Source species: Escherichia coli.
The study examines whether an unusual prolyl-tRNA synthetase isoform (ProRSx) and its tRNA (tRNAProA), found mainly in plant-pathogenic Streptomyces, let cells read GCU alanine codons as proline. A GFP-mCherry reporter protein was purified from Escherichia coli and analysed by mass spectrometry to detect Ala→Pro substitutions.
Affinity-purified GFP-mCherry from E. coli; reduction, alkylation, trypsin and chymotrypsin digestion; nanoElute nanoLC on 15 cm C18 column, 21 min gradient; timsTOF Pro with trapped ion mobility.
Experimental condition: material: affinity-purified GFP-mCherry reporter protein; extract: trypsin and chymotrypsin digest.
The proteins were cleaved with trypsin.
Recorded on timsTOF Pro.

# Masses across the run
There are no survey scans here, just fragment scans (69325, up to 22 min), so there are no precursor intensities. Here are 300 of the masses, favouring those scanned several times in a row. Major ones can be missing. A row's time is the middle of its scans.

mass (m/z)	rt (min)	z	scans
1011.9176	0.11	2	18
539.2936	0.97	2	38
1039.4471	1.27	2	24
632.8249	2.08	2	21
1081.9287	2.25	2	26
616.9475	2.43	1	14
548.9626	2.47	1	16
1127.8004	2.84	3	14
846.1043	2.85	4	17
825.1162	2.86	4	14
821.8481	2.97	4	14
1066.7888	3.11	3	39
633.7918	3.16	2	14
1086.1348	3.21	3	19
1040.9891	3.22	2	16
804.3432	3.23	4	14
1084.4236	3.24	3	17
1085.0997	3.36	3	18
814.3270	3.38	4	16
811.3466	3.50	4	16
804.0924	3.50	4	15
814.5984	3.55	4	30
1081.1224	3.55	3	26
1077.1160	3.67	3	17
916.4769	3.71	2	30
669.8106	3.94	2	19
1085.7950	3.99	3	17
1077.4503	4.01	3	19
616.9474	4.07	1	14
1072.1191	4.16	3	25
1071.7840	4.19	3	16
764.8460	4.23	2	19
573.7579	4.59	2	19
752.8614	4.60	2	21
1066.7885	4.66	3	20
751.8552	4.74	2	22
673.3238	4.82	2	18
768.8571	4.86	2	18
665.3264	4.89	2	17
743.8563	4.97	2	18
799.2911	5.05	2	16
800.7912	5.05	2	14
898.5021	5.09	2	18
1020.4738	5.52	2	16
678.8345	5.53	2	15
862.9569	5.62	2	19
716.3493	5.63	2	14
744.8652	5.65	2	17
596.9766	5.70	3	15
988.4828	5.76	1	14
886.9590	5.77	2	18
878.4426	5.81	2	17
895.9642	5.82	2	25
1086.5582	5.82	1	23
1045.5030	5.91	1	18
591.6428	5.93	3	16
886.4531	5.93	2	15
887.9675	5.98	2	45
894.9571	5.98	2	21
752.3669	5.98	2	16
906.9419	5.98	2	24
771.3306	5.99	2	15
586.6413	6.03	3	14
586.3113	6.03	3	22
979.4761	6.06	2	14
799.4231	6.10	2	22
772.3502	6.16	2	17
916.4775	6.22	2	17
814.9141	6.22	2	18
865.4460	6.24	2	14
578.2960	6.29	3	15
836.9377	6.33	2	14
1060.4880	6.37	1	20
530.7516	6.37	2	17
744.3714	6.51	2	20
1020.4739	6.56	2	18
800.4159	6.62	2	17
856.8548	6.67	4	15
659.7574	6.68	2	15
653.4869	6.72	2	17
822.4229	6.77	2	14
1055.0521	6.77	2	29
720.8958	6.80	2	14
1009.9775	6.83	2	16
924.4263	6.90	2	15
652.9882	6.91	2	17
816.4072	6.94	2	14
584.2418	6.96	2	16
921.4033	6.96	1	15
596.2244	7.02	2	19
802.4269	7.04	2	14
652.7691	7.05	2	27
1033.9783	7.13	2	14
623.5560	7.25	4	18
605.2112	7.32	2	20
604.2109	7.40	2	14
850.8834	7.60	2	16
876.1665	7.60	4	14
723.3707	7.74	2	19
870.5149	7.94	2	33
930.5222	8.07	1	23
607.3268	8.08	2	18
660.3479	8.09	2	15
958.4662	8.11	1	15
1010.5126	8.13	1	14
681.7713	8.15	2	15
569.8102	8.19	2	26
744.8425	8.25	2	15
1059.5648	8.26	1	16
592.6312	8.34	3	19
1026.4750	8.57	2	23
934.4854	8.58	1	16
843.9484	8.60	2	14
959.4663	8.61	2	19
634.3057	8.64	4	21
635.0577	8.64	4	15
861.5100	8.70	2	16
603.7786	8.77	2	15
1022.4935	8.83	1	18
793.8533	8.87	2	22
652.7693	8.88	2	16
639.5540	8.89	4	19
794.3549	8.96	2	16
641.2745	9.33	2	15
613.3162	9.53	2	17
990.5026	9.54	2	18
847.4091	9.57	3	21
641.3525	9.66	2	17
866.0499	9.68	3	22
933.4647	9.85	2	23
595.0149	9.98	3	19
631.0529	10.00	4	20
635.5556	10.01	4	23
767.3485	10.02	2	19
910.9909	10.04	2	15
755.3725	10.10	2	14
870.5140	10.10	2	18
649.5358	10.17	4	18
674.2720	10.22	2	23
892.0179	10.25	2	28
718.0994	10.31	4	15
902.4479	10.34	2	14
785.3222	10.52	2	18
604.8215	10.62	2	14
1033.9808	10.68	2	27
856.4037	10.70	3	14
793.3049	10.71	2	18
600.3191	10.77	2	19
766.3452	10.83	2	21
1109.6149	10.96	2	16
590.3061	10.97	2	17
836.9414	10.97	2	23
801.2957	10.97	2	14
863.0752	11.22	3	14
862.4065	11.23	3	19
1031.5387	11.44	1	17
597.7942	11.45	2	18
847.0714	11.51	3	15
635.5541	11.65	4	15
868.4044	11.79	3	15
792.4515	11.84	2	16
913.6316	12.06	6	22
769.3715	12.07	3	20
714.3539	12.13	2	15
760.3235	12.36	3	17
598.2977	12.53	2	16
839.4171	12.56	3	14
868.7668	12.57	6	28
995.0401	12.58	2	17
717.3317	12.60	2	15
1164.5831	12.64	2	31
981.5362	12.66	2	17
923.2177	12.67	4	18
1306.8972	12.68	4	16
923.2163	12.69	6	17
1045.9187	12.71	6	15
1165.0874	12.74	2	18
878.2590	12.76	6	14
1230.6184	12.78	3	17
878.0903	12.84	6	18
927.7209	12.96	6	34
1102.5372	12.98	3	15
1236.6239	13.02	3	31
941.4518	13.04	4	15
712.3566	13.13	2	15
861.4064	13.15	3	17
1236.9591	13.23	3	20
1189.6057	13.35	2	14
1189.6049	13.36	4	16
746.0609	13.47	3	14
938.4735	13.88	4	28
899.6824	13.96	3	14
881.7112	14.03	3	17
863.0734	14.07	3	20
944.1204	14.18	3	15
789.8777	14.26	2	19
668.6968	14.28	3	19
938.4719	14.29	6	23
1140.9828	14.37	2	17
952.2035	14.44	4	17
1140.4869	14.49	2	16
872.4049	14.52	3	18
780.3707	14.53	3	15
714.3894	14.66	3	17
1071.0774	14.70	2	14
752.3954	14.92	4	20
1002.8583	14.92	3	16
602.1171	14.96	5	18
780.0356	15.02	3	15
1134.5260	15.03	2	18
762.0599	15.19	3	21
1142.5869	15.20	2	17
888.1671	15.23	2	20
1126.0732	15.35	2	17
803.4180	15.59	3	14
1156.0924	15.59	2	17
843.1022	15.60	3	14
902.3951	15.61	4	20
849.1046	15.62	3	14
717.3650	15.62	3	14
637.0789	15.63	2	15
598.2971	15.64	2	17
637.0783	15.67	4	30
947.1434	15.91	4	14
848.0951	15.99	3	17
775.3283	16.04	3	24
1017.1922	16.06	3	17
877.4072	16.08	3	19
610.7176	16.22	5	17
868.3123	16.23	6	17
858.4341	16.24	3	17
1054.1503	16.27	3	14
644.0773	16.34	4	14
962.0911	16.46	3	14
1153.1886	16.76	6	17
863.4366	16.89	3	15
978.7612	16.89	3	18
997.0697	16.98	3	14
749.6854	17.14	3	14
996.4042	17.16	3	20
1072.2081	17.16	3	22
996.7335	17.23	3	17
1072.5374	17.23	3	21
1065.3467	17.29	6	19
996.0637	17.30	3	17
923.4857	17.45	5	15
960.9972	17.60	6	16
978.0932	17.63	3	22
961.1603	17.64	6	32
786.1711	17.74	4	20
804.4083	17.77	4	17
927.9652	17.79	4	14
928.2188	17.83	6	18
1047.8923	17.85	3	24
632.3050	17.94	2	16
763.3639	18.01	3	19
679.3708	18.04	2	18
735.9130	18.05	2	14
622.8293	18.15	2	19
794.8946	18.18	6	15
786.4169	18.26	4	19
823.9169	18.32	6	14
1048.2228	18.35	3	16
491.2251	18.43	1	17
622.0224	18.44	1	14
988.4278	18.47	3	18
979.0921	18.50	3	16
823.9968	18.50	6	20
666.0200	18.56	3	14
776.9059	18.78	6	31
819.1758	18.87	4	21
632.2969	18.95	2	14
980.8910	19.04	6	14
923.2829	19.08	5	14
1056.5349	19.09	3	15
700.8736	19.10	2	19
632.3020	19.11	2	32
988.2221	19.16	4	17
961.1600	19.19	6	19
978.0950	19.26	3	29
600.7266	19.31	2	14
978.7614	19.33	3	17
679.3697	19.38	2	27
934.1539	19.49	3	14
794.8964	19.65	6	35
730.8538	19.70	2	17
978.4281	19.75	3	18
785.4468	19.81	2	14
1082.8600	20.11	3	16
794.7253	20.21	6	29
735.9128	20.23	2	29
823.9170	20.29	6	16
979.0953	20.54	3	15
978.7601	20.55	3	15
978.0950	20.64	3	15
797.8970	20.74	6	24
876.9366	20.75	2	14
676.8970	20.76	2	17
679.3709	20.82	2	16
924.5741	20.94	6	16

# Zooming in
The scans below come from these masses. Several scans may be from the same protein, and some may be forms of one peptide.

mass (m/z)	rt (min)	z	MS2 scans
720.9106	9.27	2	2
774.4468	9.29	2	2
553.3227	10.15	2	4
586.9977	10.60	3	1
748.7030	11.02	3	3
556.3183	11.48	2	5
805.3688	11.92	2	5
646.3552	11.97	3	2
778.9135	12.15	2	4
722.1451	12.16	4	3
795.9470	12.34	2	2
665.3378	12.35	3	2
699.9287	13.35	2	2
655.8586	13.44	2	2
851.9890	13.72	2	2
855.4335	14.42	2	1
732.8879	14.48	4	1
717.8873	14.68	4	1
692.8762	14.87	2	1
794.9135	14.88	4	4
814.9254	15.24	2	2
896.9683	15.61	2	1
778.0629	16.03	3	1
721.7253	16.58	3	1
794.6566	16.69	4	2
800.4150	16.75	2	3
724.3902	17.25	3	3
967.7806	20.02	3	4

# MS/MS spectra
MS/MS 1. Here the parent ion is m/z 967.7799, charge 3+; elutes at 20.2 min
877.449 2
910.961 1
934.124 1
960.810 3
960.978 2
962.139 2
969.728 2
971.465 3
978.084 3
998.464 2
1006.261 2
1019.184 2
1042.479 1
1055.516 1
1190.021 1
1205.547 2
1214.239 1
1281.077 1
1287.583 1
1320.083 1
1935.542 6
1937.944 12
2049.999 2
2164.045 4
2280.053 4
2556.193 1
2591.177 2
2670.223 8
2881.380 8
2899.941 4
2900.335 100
First choice: WASEKEMTRFMNLAFQHMADTAER as its M+1 isotope
Assignment confidence: doubtful, 35%
Not ruled out: WASEKEMTRFMN(deam)LAFQHMADTAER (doubtful, 15%); another sequence or form (tentative, 50%)
Annotated peaks, assuming the first: {"1205.547": "y10+", "1937.944": "y16+", "2556.193": "y21+", "2900.335": "prec+"}

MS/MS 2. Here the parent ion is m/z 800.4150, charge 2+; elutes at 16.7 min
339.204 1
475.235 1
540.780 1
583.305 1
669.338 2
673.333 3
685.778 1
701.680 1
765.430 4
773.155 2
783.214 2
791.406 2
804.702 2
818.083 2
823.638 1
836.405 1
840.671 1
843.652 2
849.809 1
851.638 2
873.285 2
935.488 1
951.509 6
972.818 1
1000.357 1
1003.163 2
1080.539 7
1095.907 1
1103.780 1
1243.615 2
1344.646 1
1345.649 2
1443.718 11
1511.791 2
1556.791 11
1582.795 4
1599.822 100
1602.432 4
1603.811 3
First choice: (carb)-IVTYEWGEYLKR
Assignment confidence: fairly confident, 85%
Not ruled out: another sequence or form (doubtful, 15%)
Annotated peaks: {"339.204": "b3-H2O+", "540.780": "y8++", "765.430": "y6+", "791.406": "prec-H2O++", "951.509": "y7+", "1080.539": "y8+", "1243.615": "y9+", "1344.646": "y10+", "1345.649": "y10+ isotope", "1443.718": "y11+", "1599.822": "prec+"}

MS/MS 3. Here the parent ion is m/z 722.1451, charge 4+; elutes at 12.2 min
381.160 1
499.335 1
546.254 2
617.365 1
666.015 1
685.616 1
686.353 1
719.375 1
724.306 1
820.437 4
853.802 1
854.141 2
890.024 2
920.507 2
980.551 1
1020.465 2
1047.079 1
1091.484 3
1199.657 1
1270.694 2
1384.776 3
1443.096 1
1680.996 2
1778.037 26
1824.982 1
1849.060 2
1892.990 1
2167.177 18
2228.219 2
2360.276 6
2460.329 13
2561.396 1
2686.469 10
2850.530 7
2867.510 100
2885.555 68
First choice: QAQVVMHDQAPALIIAHSTVFEPVRK
Assignment confidence: fairly confident, 90%
Annotated peaks: {"499.335": "y4+", "546.254": "b10-NH3++", "686.353": "b13-H2O++", "820.437": "y22+++", "980.551": "y18-NH3++", "1020.465": "b9-NH3+", "1091.484": "b10-NH3+", "1199.657": "y10+", "1270.694": "y11+", "1680.996": "y15+", "1778.037": "y16+", "1849.060": "y17+", "1892.990": "b18-H2O+", "2360.276": "y21+", "2686.469": "y24+", "2885.555": "prec+"}

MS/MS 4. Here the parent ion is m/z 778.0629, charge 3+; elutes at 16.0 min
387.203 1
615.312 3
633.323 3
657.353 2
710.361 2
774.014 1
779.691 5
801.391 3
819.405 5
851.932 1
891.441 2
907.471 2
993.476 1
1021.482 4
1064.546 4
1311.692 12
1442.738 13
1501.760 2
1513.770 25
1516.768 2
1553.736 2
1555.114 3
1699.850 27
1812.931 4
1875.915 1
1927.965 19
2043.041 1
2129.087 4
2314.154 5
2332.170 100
First choice: GFSIDLWAMPVQRPYNPNAR
Assignment confidence: fairly confident, 90%
Annotated peaks: {"387.203": "b4-H2O+", "615.312": "b6-H2O+", "633.323": "b6+", "801.391": "b7-H2O+", "819.405": "b7+", "1021.482": "b9+", "1064.546": "y18++", "1311.692": "y11+", "1442.738": "y12+", "1501.760": "b13+", "1513.770": "y13+", "1699.850": "y14+", "1812.931": "y15+", "1875.915": "b16+", "1927.965": "y16+", "2332.170": "prec+"}

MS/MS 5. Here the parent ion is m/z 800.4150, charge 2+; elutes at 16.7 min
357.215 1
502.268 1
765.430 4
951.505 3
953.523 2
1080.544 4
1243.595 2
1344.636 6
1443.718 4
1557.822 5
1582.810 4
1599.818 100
The same precursor as scan 2 and at about the same time. Shared peaks include that scan's y6+, y7+, y8+, y9+, y10+ and y11+.
First choice: (carb)-IVTYEWGEYLKR
Assignment confidence: fairly confident, 90%
Annotated peaks: {"357.215": "b3+", "502.268": "b4-H2O+", "765.430": "y6+", "951.505": "y7+", "1080.544": "y8+", "1243.595": "y9+", "1344.636": "y10+", "1443.718": "y11+", "1599.818": "prec+"}

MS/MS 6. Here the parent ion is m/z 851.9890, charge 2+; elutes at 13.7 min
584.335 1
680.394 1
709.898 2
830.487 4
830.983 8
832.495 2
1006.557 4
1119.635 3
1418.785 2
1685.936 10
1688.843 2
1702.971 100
First choice: (carb)-KIDAIISSLSITDKR
Assignment confidence: doubtful, 20%
Not ruled out: K(carb)IDAIISSLSITDKR (doubtful, 15%); another sequence or form (leaning, 65%)
Annotated peaks, assuming the first: {"584.335": "b5+", "680.394": "b6-NH3+", "709.898": "y13++", "832.495": "y7+", "1006.557": "y9+", "1119.635": "y10+", "1418.785": "y13+", "1702.971": "prec+"}

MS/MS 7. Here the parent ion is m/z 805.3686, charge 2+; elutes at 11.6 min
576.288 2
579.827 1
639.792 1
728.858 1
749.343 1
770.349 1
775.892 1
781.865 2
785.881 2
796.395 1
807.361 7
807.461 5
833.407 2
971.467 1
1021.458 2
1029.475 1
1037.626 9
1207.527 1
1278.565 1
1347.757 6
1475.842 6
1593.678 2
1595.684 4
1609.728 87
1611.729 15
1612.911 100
First choice: NFASYGHLMGEMPR
Assignment confidence: tentative, 60%
Not ruled out: another sequence or form (tentative, 40%)
Annotated peaks: {"833.407": "y7+", "1021.458": "b9+", "1207.527": "b11+", "1609.728": "prec+"}

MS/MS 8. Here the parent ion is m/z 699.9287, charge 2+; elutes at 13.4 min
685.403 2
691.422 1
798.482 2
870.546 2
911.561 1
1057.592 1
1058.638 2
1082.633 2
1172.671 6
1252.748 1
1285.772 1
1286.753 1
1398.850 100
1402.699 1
First choice: LINFLLRPDVAK
Assignment confidence: confident, 99%
Annotated peaks: {"685.403": "y6+", "691.422": "prec-NH3++", "798.482": "y7+", "870.546": "b7+", "911.561": "y8+", "1058.638": "y9+", "1082.633": "b9+", "1172.671": "y10+", "1252.748": "b11+", "1285.772": "y11+", "1398.850": "prec+"}

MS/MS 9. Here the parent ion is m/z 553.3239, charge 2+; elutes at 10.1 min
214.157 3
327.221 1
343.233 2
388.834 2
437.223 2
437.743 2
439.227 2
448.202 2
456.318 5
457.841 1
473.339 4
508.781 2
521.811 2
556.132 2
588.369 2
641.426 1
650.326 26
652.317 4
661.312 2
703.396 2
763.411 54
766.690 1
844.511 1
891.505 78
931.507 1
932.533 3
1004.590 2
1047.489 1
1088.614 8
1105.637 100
First choice: TLKINVFDR
Assignment confidence: confident, 99%
Annotated peaks: {"343.233": "b3+", "437.743": "y7-NH3++", "456.318": "b4+", "650.326": "y5+", "763.411": "y6+", "891.505": "y7+", "1004.590": "y8+", "1105.637": "prec+"}

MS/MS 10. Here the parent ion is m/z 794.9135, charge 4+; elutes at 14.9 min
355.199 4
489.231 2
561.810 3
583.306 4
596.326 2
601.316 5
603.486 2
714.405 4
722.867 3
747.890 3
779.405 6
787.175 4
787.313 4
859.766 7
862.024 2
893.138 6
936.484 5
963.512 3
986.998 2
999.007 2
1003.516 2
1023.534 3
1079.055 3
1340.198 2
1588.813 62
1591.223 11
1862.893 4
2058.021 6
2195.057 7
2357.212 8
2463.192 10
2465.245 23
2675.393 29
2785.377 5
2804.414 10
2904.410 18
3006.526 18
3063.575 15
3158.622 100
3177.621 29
First choice: IGTTEVIPGLAEKWEVSEDGKTYTFHLR
Assignment confidence: fairly confident, 90%
Annotated peaks: {"355.199": "b4-H2O+", "561.810": "y9++", "583.306": "b6-H2O+", "601.316": "b6+", "714.405": "b7+", "1588.813": "prec++", "2463.192": "y21+", "2675.393": "y23+", "2804.414": "y24+", "3006.526": "y26+", "3063.575": "y27+"}

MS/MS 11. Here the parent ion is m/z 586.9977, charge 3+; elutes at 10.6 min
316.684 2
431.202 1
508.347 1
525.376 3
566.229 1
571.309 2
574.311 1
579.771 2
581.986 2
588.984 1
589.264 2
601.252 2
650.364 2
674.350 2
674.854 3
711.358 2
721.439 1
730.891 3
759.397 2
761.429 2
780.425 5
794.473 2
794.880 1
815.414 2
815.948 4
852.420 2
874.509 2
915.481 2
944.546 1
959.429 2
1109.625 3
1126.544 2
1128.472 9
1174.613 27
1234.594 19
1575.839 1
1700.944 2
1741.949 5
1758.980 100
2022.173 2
First choice: KAVLLPGDLSDEKFAR
Assignment confidence: confident, 99%
Annotated peaks: {"316.684": "y5-H2O++", "508.347": "b5-NH3+", "525.376": "b5+", "650.364": "y5+", "674.350": "y12++", "730.891": "y13++", "780.425": "y14++", "794.473": "b8+", "815.948": "y15++", "852.420": "y7+", "1109.625": "b11+", "1234.594": "y11+", "1758.980": "prec+"}

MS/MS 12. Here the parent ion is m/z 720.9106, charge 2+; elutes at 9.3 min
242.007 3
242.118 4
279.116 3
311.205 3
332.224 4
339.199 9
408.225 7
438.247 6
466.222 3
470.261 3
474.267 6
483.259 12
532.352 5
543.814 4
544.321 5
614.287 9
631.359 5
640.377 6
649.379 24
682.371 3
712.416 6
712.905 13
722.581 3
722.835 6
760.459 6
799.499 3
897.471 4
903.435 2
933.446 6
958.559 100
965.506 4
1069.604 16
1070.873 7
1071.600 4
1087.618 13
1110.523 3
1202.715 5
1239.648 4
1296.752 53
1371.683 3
First choice: GSPIQPTLDSLKGK
Assignment confidence: confident, 99%
Annotated peaks: {"242.118": "b3+", "332.224": "y3+", "466.222": "b5-NH3+", "483.259": "b5+", "532.352": "y5+", "543.814": "y10++", "640.377": "y12-NH3++", "760.459": "y7+", "958.559": "y9+", "1069.604": "y10-NH3+", "1296.752": "y12+"}

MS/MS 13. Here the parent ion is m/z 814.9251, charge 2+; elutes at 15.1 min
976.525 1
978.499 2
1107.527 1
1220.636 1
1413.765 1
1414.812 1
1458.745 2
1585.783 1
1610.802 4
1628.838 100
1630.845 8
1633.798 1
First choice: GIHTLEHLFAGFMR
Assignment confidence: fairly confident, 90%
Annotated peaks: {"978.499": "y8+", "1107.527": "y9+", "1220.636": "y10+", "1458.745": "y12+", "1628.838": "prec+"}

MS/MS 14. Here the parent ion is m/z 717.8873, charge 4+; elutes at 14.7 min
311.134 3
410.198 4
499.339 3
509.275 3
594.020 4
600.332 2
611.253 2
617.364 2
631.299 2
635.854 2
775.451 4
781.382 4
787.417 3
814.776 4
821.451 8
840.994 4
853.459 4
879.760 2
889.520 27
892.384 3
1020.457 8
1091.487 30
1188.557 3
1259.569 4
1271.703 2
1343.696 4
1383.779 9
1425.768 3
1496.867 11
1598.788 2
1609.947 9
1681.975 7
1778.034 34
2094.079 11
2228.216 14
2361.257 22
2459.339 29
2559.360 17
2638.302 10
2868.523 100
First choice: (pyro)-QAQVVMHDQAPALIIAHSTVFEPVRK
Assignment confidence: confident, 99%
Annotated peaks: {"311.134": "b3+", "410.198": "b4+", "499.339": "y4+", "509.275": "b5+", "600.332": "y10++", "635.854": "y11++", "775.451": "y6+", "787.417": "y21+++", "840.994": "y15++", "853.459": "y23+++", "889.520": "y16++", "892.384": "b8+", "1020.457": "b9+", "1091.487": "b10+", "1188.557": "b11+", "1259.569": "b12+", "1383.779": "y12+", "1496.867": "y13+", "1609.947": "y14+", "1778.034": "y16+", "2094.079": "b20+", "2459.339": "y22+", "2868.523": "prec+"}

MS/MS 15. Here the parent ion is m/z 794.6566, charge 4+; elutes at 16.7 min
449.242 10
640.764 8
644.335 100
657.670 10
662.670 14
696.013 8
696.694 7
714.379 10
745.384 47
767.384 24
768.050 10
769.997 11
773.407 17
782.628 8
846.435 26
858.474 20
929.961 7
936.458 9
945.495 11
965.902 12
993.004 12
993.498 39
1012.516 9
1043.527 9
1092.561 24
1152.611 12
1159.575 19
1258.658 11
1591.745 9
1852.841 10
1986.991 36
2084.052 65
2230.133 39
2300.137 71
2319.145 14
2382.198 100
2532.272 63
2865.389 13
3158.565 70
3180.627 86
First choice: YKAFDGYWGTKPQIDTLVFSITPDASVR
Assignment confidence: fairly confident, 90%
Annotated peaks: {"449.242": "internal FSIT", "644.335": "y6+", "745.384": "y7+", "858.474": "y8+", "936.458": "b16++", "945.495": "y9+", "993.004": "b17++", "1092.561": "y10+", "1159.575": "b20++", "2084.052": "b18+", "2300.137": "b20-H2O+", "2532.272": "b22+"}

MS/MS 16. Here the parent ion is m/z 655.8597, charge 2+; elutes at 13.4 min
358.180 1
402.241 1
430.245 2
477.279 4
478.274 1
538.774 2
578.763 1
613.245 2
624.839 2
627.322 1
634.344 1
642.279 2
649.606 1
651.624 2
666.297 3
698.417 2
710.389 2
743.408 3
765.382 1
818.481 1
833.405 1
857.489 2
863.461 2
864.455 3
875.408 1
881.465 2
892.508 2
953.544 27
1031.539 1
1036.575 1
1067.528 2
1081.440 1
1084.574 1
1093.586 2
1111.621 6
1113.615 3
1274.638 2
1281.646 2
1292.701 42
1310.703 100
First choice: QAGTPIDVVWPK
Assignment confidence: fairly confident, 90%
Annotated peaks: {"430.245": "y3+", "477.279": "y8++", "666.297": "b7-NH3+", "710.389": "internal PIDVVW", "743.408": "y6+", "765.382": "b8-NH3+", "863.461": "b9-H2O+", "864.455": "b9-NH3+", "881.465": "b9+", "953.544": "y8+", "1036.575": "y9-H2O+", "1093.586": "y10-H2O+", "1111.621": "y10+", "1310.703": "prec+"}

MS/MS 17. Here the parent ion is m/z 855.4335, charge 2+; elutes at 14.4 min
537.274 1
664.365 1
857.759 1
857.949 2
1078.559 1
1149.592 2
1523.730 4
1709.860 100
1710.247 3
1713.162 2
First choice: SVTSWADLWKPEYK
Assignment confidence: fairly confident, 90%
Annotated peaks: {"664.365": "y5+", "1078.559": "y8+", "1149.592": "y9+", "1523.730": "y12+", "1709.860": "prec+"}

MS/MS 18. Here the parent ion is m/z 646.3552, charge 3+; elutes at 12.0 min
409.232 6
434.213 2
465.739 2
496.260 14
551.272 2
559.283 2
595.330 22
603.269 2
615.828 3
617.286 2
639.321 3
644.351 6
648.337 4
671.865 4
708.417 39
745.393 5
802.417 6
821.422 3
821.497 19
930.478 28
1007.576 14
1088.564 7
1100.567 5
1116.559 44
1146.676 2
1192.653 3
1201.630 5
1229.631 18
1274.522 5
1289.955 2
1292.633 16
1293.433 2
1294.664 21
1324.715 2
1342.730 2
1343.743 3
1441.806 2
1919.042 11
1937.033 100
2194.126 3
First choice: RYNPLTGQWILVSPHR
Assignment confidence: confident, 99%
Annotated peaks: {"409.232": "y3+", "434.213": "b3+", "465.739": "b8++", "496.260": "y4+", "595.330": "y5+", "644.351": "b5+", "671.865": "b11++", "708.417": "y6+", "745.393": "b6+", "802.417": "b7+", "821.497": "y7+", "930.478": "b8+", "1007.576": "y8+", "1088.564": "a9+", "1116.559": "b9+", "1192.653": "y10+", "1229.631": "b10+", "1324.715": "b11-H2O+", "1342.730": "b11+", "1343.743": "b11+ isotope", "1441.806": "b12+", "1937.033": "prec+"}

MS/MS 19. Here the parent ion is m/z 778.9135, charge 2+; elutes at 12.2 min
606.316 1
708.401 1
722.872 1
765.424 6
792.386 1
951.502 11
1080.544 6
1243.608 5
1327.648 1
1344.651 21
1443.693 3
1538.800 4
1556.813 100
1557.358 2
Relative to scan 2, the neutral mass is about 43.00 Da lighter. Shared peaks include that scan's y6+, y7+, y8+, y9+ and y10+.
First choice: IVTYEWGEYLKR
Assignment confidence: confident, 99%
Annotated peaks: {"606.316": "b5+", "708.401": "y5+", "765.424": "y6+", "792.386": "b6+", "951.502": "y7+", "1080.544": "y8+", "1243.608": "y9+", "1344.651": "y10+", "1556.813": "prec+"}

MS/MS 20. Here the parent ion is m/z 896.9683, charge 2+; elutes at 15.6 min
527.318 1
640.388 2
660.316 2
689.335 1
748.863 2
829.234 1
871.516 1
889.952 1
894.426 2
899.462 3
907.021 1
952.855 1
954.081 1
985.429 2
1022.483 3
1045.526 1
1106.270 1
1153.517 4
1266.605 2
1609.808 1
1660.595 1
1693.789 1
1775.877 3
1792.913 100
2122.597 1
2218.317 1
First choice: LALTQLMQSFHYGQR
Assignment confidence: fairly confident, 90%
Annotated peaks: {"527.318": "b5+", "660.316": "y5+", "689.335": "y11-NH3++", "894.426": "y7+", "1022.483": "y8+", "1153.517": "y9+", "1266.605": "y10+", "1792.913": "prec+"}

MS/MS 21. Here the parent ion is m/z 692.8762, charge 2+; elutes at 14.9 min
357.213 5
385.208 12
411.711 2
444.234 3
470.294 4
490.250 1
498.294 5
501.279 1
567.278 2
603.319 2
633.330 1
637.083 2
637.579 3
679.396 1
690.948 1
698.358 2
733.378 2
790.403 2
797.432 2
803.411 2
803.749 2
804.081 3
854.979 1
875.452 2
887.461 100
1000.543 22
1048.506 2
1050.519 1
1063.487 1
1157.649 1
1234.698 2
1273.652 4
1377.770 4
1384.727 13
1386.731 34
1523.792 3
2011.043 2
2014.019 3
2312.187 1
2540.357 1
First choice: LDGVIPGWTEGLK
Assignment confidence: fairly confident, 90%
Annotated peaks: {"357.213": "a4+", "385.208": "b4+", "444.234": "y8++", "470.294": "a5+", "498.294": "b5+", "790.403": "y7+", "887.461": "y8+", "1000.543": "y9+", "1050.519": "b10-H2O+"}

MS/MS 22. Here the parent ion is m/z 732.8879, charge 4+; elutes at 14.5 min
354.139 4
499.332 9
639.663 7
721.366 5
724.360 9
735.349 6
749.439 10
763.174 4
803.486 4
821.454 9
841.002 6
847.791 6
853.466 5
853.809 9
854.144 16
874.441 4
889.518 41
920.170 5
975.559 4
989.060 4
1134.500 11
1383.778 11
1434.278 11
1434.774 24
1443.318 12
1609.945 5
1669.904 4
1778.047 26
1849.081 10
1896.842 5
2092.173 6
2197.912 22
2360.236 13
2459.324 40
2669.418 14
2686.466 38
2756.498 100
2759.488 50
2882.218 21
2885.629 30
First choice: unidentified

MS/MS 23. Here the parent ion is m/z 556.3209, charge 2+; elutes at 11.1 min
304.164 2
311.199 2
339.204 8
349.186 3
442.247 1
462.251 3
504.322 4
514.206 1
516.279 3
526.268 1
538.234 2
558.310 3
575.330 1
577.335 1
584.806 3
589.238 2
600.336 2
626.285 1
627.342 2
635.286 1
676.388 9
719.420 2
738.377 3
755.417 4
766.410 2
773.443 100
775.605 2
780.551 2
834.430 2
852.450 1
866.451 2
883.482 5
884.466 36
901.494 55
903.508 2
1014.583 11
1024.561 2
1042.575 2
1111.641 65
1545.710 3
First choice: PIQPTLDSLK
Assignment confidence: confident, 99%
Annotated peaks: {"339.204": "b3+", "442.247": "y8-H2O++", "462.251": "y4+", "558.310": "y5-NH3+", "575.330": "y5+", "676.388": "y6+", "755.417": "y7-H2O+", "773.443": "y7+", "834.430": "b8-H2O+", "852.450": "b8+", "883.482": "y8-H2O+", "884.466": "y8-NH3+", "901.494": "y8+", "1014.583": "y9+", "1111.641": "prec+"}

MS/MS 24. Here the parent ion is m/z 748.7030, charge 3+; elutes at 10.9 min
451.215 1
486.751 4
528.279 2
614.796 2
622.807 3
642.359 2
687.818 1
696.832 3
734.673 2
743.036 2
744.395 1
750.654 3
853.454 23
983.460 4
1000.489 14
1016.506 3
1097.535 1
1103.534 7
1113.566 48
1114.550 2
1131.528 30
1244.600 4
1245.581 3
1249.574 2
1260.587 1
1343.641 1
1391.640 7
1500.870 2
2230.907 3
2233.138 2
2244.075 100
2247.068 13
First choice: LQKNEC(cam)QVMPYPNPADIAR
Assignment confidence: fairly confident, 90%
Annotated peaks: {"451.215": "b7++", "528.279": "y5-NH3+", "614.796": "b10++", "622.807": "y11++", "642.359": "y6+", "687.818": "b11-NH3++", "743.036": "prec-NH3+++", "853.454": "y8+", "983.460": "b8-NH3+", "1000.489": "b8+", "1016.506": "y9+", "1103.534": "a9+", "1113.566": "y10+", "1131.528": "b9+", "1244.600": "y11+", "1391.640": "b11+", "2244.075": "prec+"}

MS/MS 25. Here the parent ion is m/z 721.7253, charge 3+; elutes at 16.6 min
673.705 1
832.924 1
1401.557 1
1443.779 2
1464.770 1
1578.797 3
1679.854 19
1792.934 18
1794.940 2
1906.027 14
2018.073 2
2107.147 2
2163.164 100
First choice: GSLLLTDDAREVFQMALRK
Assignment confidence: tentative, 60%
Not ruled out: another sequence or form (tentative, 40%)
Annotated peaks: {"673.705": "y17+++", "1578.797": "y13+", "1679.854": "y14+", "1792.934": "y15+", "1906.027": "y16+", "2163.164": "prec+"}

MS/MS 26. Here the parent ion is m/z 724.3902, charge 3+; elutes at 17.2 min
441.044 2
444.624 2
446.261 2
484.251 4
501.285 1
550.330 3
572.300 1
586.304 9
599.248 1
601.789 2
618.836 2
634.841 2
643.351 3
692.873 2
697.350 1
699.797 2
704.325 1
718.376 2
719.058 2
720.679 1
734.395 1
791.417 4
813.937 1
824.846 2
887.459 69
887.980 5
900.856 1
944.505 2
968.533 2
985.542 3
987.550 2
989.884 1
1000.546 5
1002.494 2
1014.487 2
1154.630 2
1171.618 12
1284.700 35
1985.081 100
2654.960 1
Against scan 21, this peptide measures about 786.41 Da heavier. The peaks in common include that scan's y8+ and y9+. Shifted by that mass: scan 21's b4+ to 1171.618 (b11+ here), b5+ to 1284.700 (b12+ here).
First choice: GEPLSFRLDGVIPGWTEGLK
Assignment confidence: fairly confident, 90%
Annotated peaks: {"446.261": "y4+", "586.304": "b11++", "692.873": "y13++", "718.376": "prec-H2O+++", "887.459": "y8+", "887.980": "y16++", "944.505": "y17++", "1000.546": "y9+", "1171.618": "b11+", "1284.700": "b12+", "1985.081": "y18+"}

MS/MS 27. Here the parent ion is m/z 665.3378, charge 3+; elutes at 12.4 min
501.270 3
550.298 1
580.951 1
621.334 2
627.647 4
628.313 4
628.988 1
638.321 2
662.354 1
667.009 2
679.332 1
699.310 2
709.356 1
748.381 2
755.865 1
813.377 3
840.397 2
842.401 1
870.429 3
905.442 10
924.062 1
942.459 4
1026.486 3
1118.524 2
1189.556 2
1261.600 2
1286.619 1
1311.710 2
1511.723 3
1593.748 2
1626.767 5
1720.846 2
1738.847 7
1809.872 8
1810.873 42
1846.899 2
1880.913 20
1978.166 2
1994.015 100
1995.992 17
First choice: LAALDLHAYWMAHPQEK
Assignment confidence: confident, 99%
Annotated peaks: {"501.270": "y4+", "638.321": "y5+", "709.356": "y6+", "755.865": "y12++", "813.377": "y13++", "840.397": "y7+", "905.442": "y15++", "1026.486": "y8+", "1189.556": "y9+", "1720.846": "y14-H2O+", "1738.847": "y14+", "1809.872": "y15+", "1880.913": "y16+"}

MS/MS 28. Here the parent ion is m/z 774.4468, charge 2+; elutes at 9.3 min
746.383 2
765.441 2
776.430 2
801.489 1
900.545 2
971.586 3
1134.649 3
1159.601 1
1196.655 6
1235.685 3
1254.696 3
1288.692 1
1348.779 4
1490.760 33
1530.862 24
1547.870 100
First choice: QALTYAVNKDAIIK
Assignment confidence: fairly confident, 90%
Annotated peaks: {"765.441": "prec-H2O++", "801.489": "y7+", "900.545": "y8+", "971.586": "y9+", "1134.649": "y10+", "1235.685": "y11+", "1288.692": "b12+", "1348.779": "y12+", "1547.870": "prec+"}

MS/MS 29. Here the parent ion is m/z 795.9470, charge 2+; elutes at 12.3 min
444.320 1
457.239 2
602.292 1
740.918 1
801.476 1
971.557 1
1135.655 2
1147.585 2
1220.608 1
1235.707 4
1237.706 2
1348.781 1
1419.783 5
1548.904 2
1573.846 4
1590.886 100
First choice: (carb)-QALTYAVNKDAIIK
Assignment confidence: tentative, 40%
Not ruled out: another sequence or form (tentative, 60%)
Annotated peaks: {"444.320": "y4+", "457.239": "b4+", "602.292": "b5-H2O+", "801.476": "y7+", "1147.585": "b10+", "1235.707": "y11+", "1348.781": "y12+", "1590.886": "prec+"}

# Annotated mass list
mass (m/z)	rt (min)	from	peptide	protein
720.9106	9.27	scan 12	GSPIQPTLDSLKGK	argT
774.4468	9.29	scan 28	QALTYAVNKDAIIK	dppA
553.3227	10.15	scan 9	TLKINVFDR	frr
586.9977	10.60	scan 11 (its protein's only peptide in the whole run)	KAVLLPGDLSDEKFAR	yghA (rests on one peptide)
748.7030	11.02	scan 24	LQKNEC(cam)QVMPYPNPADIAR	dppA
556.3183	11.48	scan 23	PIQPTLDSLK	argT
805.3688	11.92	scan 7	NFASYGHLMGEMPR (uncertain)	selD, if the peptide is right
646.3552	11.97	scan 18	RYNPLTGQWILVSPHR	galT
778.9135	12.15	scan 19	IVTYEWGEYLKR	dppA
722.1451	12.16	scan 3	QAQVVMHDQAPALIIAHSTVFEPVRK	dppA
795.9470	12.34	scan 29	(carb)-QALTYAVNKDAIIK (only a guess)	dppA, if the peptide is right
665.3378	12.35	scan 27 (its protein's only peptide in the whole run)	LAALDLHAYWMAHPQEK	yecA (rests on one peptide)
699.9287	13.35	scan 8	LINFLLRPDVAK	potD
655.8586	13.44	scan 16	QAGTPIDVVWPK	potD
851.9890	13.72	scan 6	(carb)-KIDAIISSLSITDKR (only a guess)	argT, if the peptide is right
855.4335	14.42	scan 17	SVTSWADLWKPEYK	potD
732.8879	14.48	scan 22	unknown	-
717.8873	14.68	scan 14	(pyro)-QAQVVMHDQAPALIIAHSTVFEPVRK	dppA
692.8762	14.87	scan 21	LDGVIPGWTEGLK	fkpA
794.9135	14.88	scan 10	IGTTEVIPGLAEKWEVSEDGKTYTFHLR	dppA
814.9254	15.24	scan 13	GIHTLEHLFAGFMR	luxS
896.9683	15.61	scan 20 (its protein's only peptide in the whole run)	LALTQLMQSFHYGQR	ycjX (rests on one peptide)
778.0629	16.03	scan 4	GFSIDLWAMPVQRPYNPNAR	dppA
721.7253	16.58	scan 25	GSLLLTDDAREVFQMALRK (uncertain)	potD, if the peptide is right
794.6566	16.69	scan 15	YKAFDGYWGTKPQIDTLVFSITPDASVR	dppA
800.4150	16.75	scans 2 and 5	(carb)-IVTYEWGEYLKR	dppA
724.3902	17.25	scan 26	GEPLSFRLDGVIPGWTEGLK	fkpA
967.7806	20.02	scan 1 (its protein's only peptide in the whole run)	WASEKEMTRFMNLAFQHMADTAER as its M+1 isotope (only a guess)	yecA, if the peptide is right (rests on one peptide)

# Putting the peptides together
- Scans 2, 3, 4, 5, 10, 14, 15, 19, 24 and 28: 7 peptides of Dipeptide-binding protein (dppA, P23847). These scans cover residues 69-96, 226-253, 257-275, 311-324, 371-390, 409-420 and 489-514 of its 535 residues. Scan 29 may belong here too.
- Scans 8, 16 and 17: 3 peptides of Spermidine/putrescine-binding periplasmic protein (potD, P0AFK9). These scans cover residues 147-160, 238-249 and 274-285 of its 348 residues. Scan 25 may belong here too.
- Scans 12 and 23: 2 peptides of Lysine/arginine/ornithine-binding periplasmic protein (argT, P09551). These scans cover residues 121-134 of its 260 residues. Scan 6 may belong here too.
- Scans 21 and 26: 2 peptides of FKBP-type peptidyl-prolyl cis-trans isomerase FkpA (fkpA, P65765). These scans cover residues 188-207 of its 270 residues.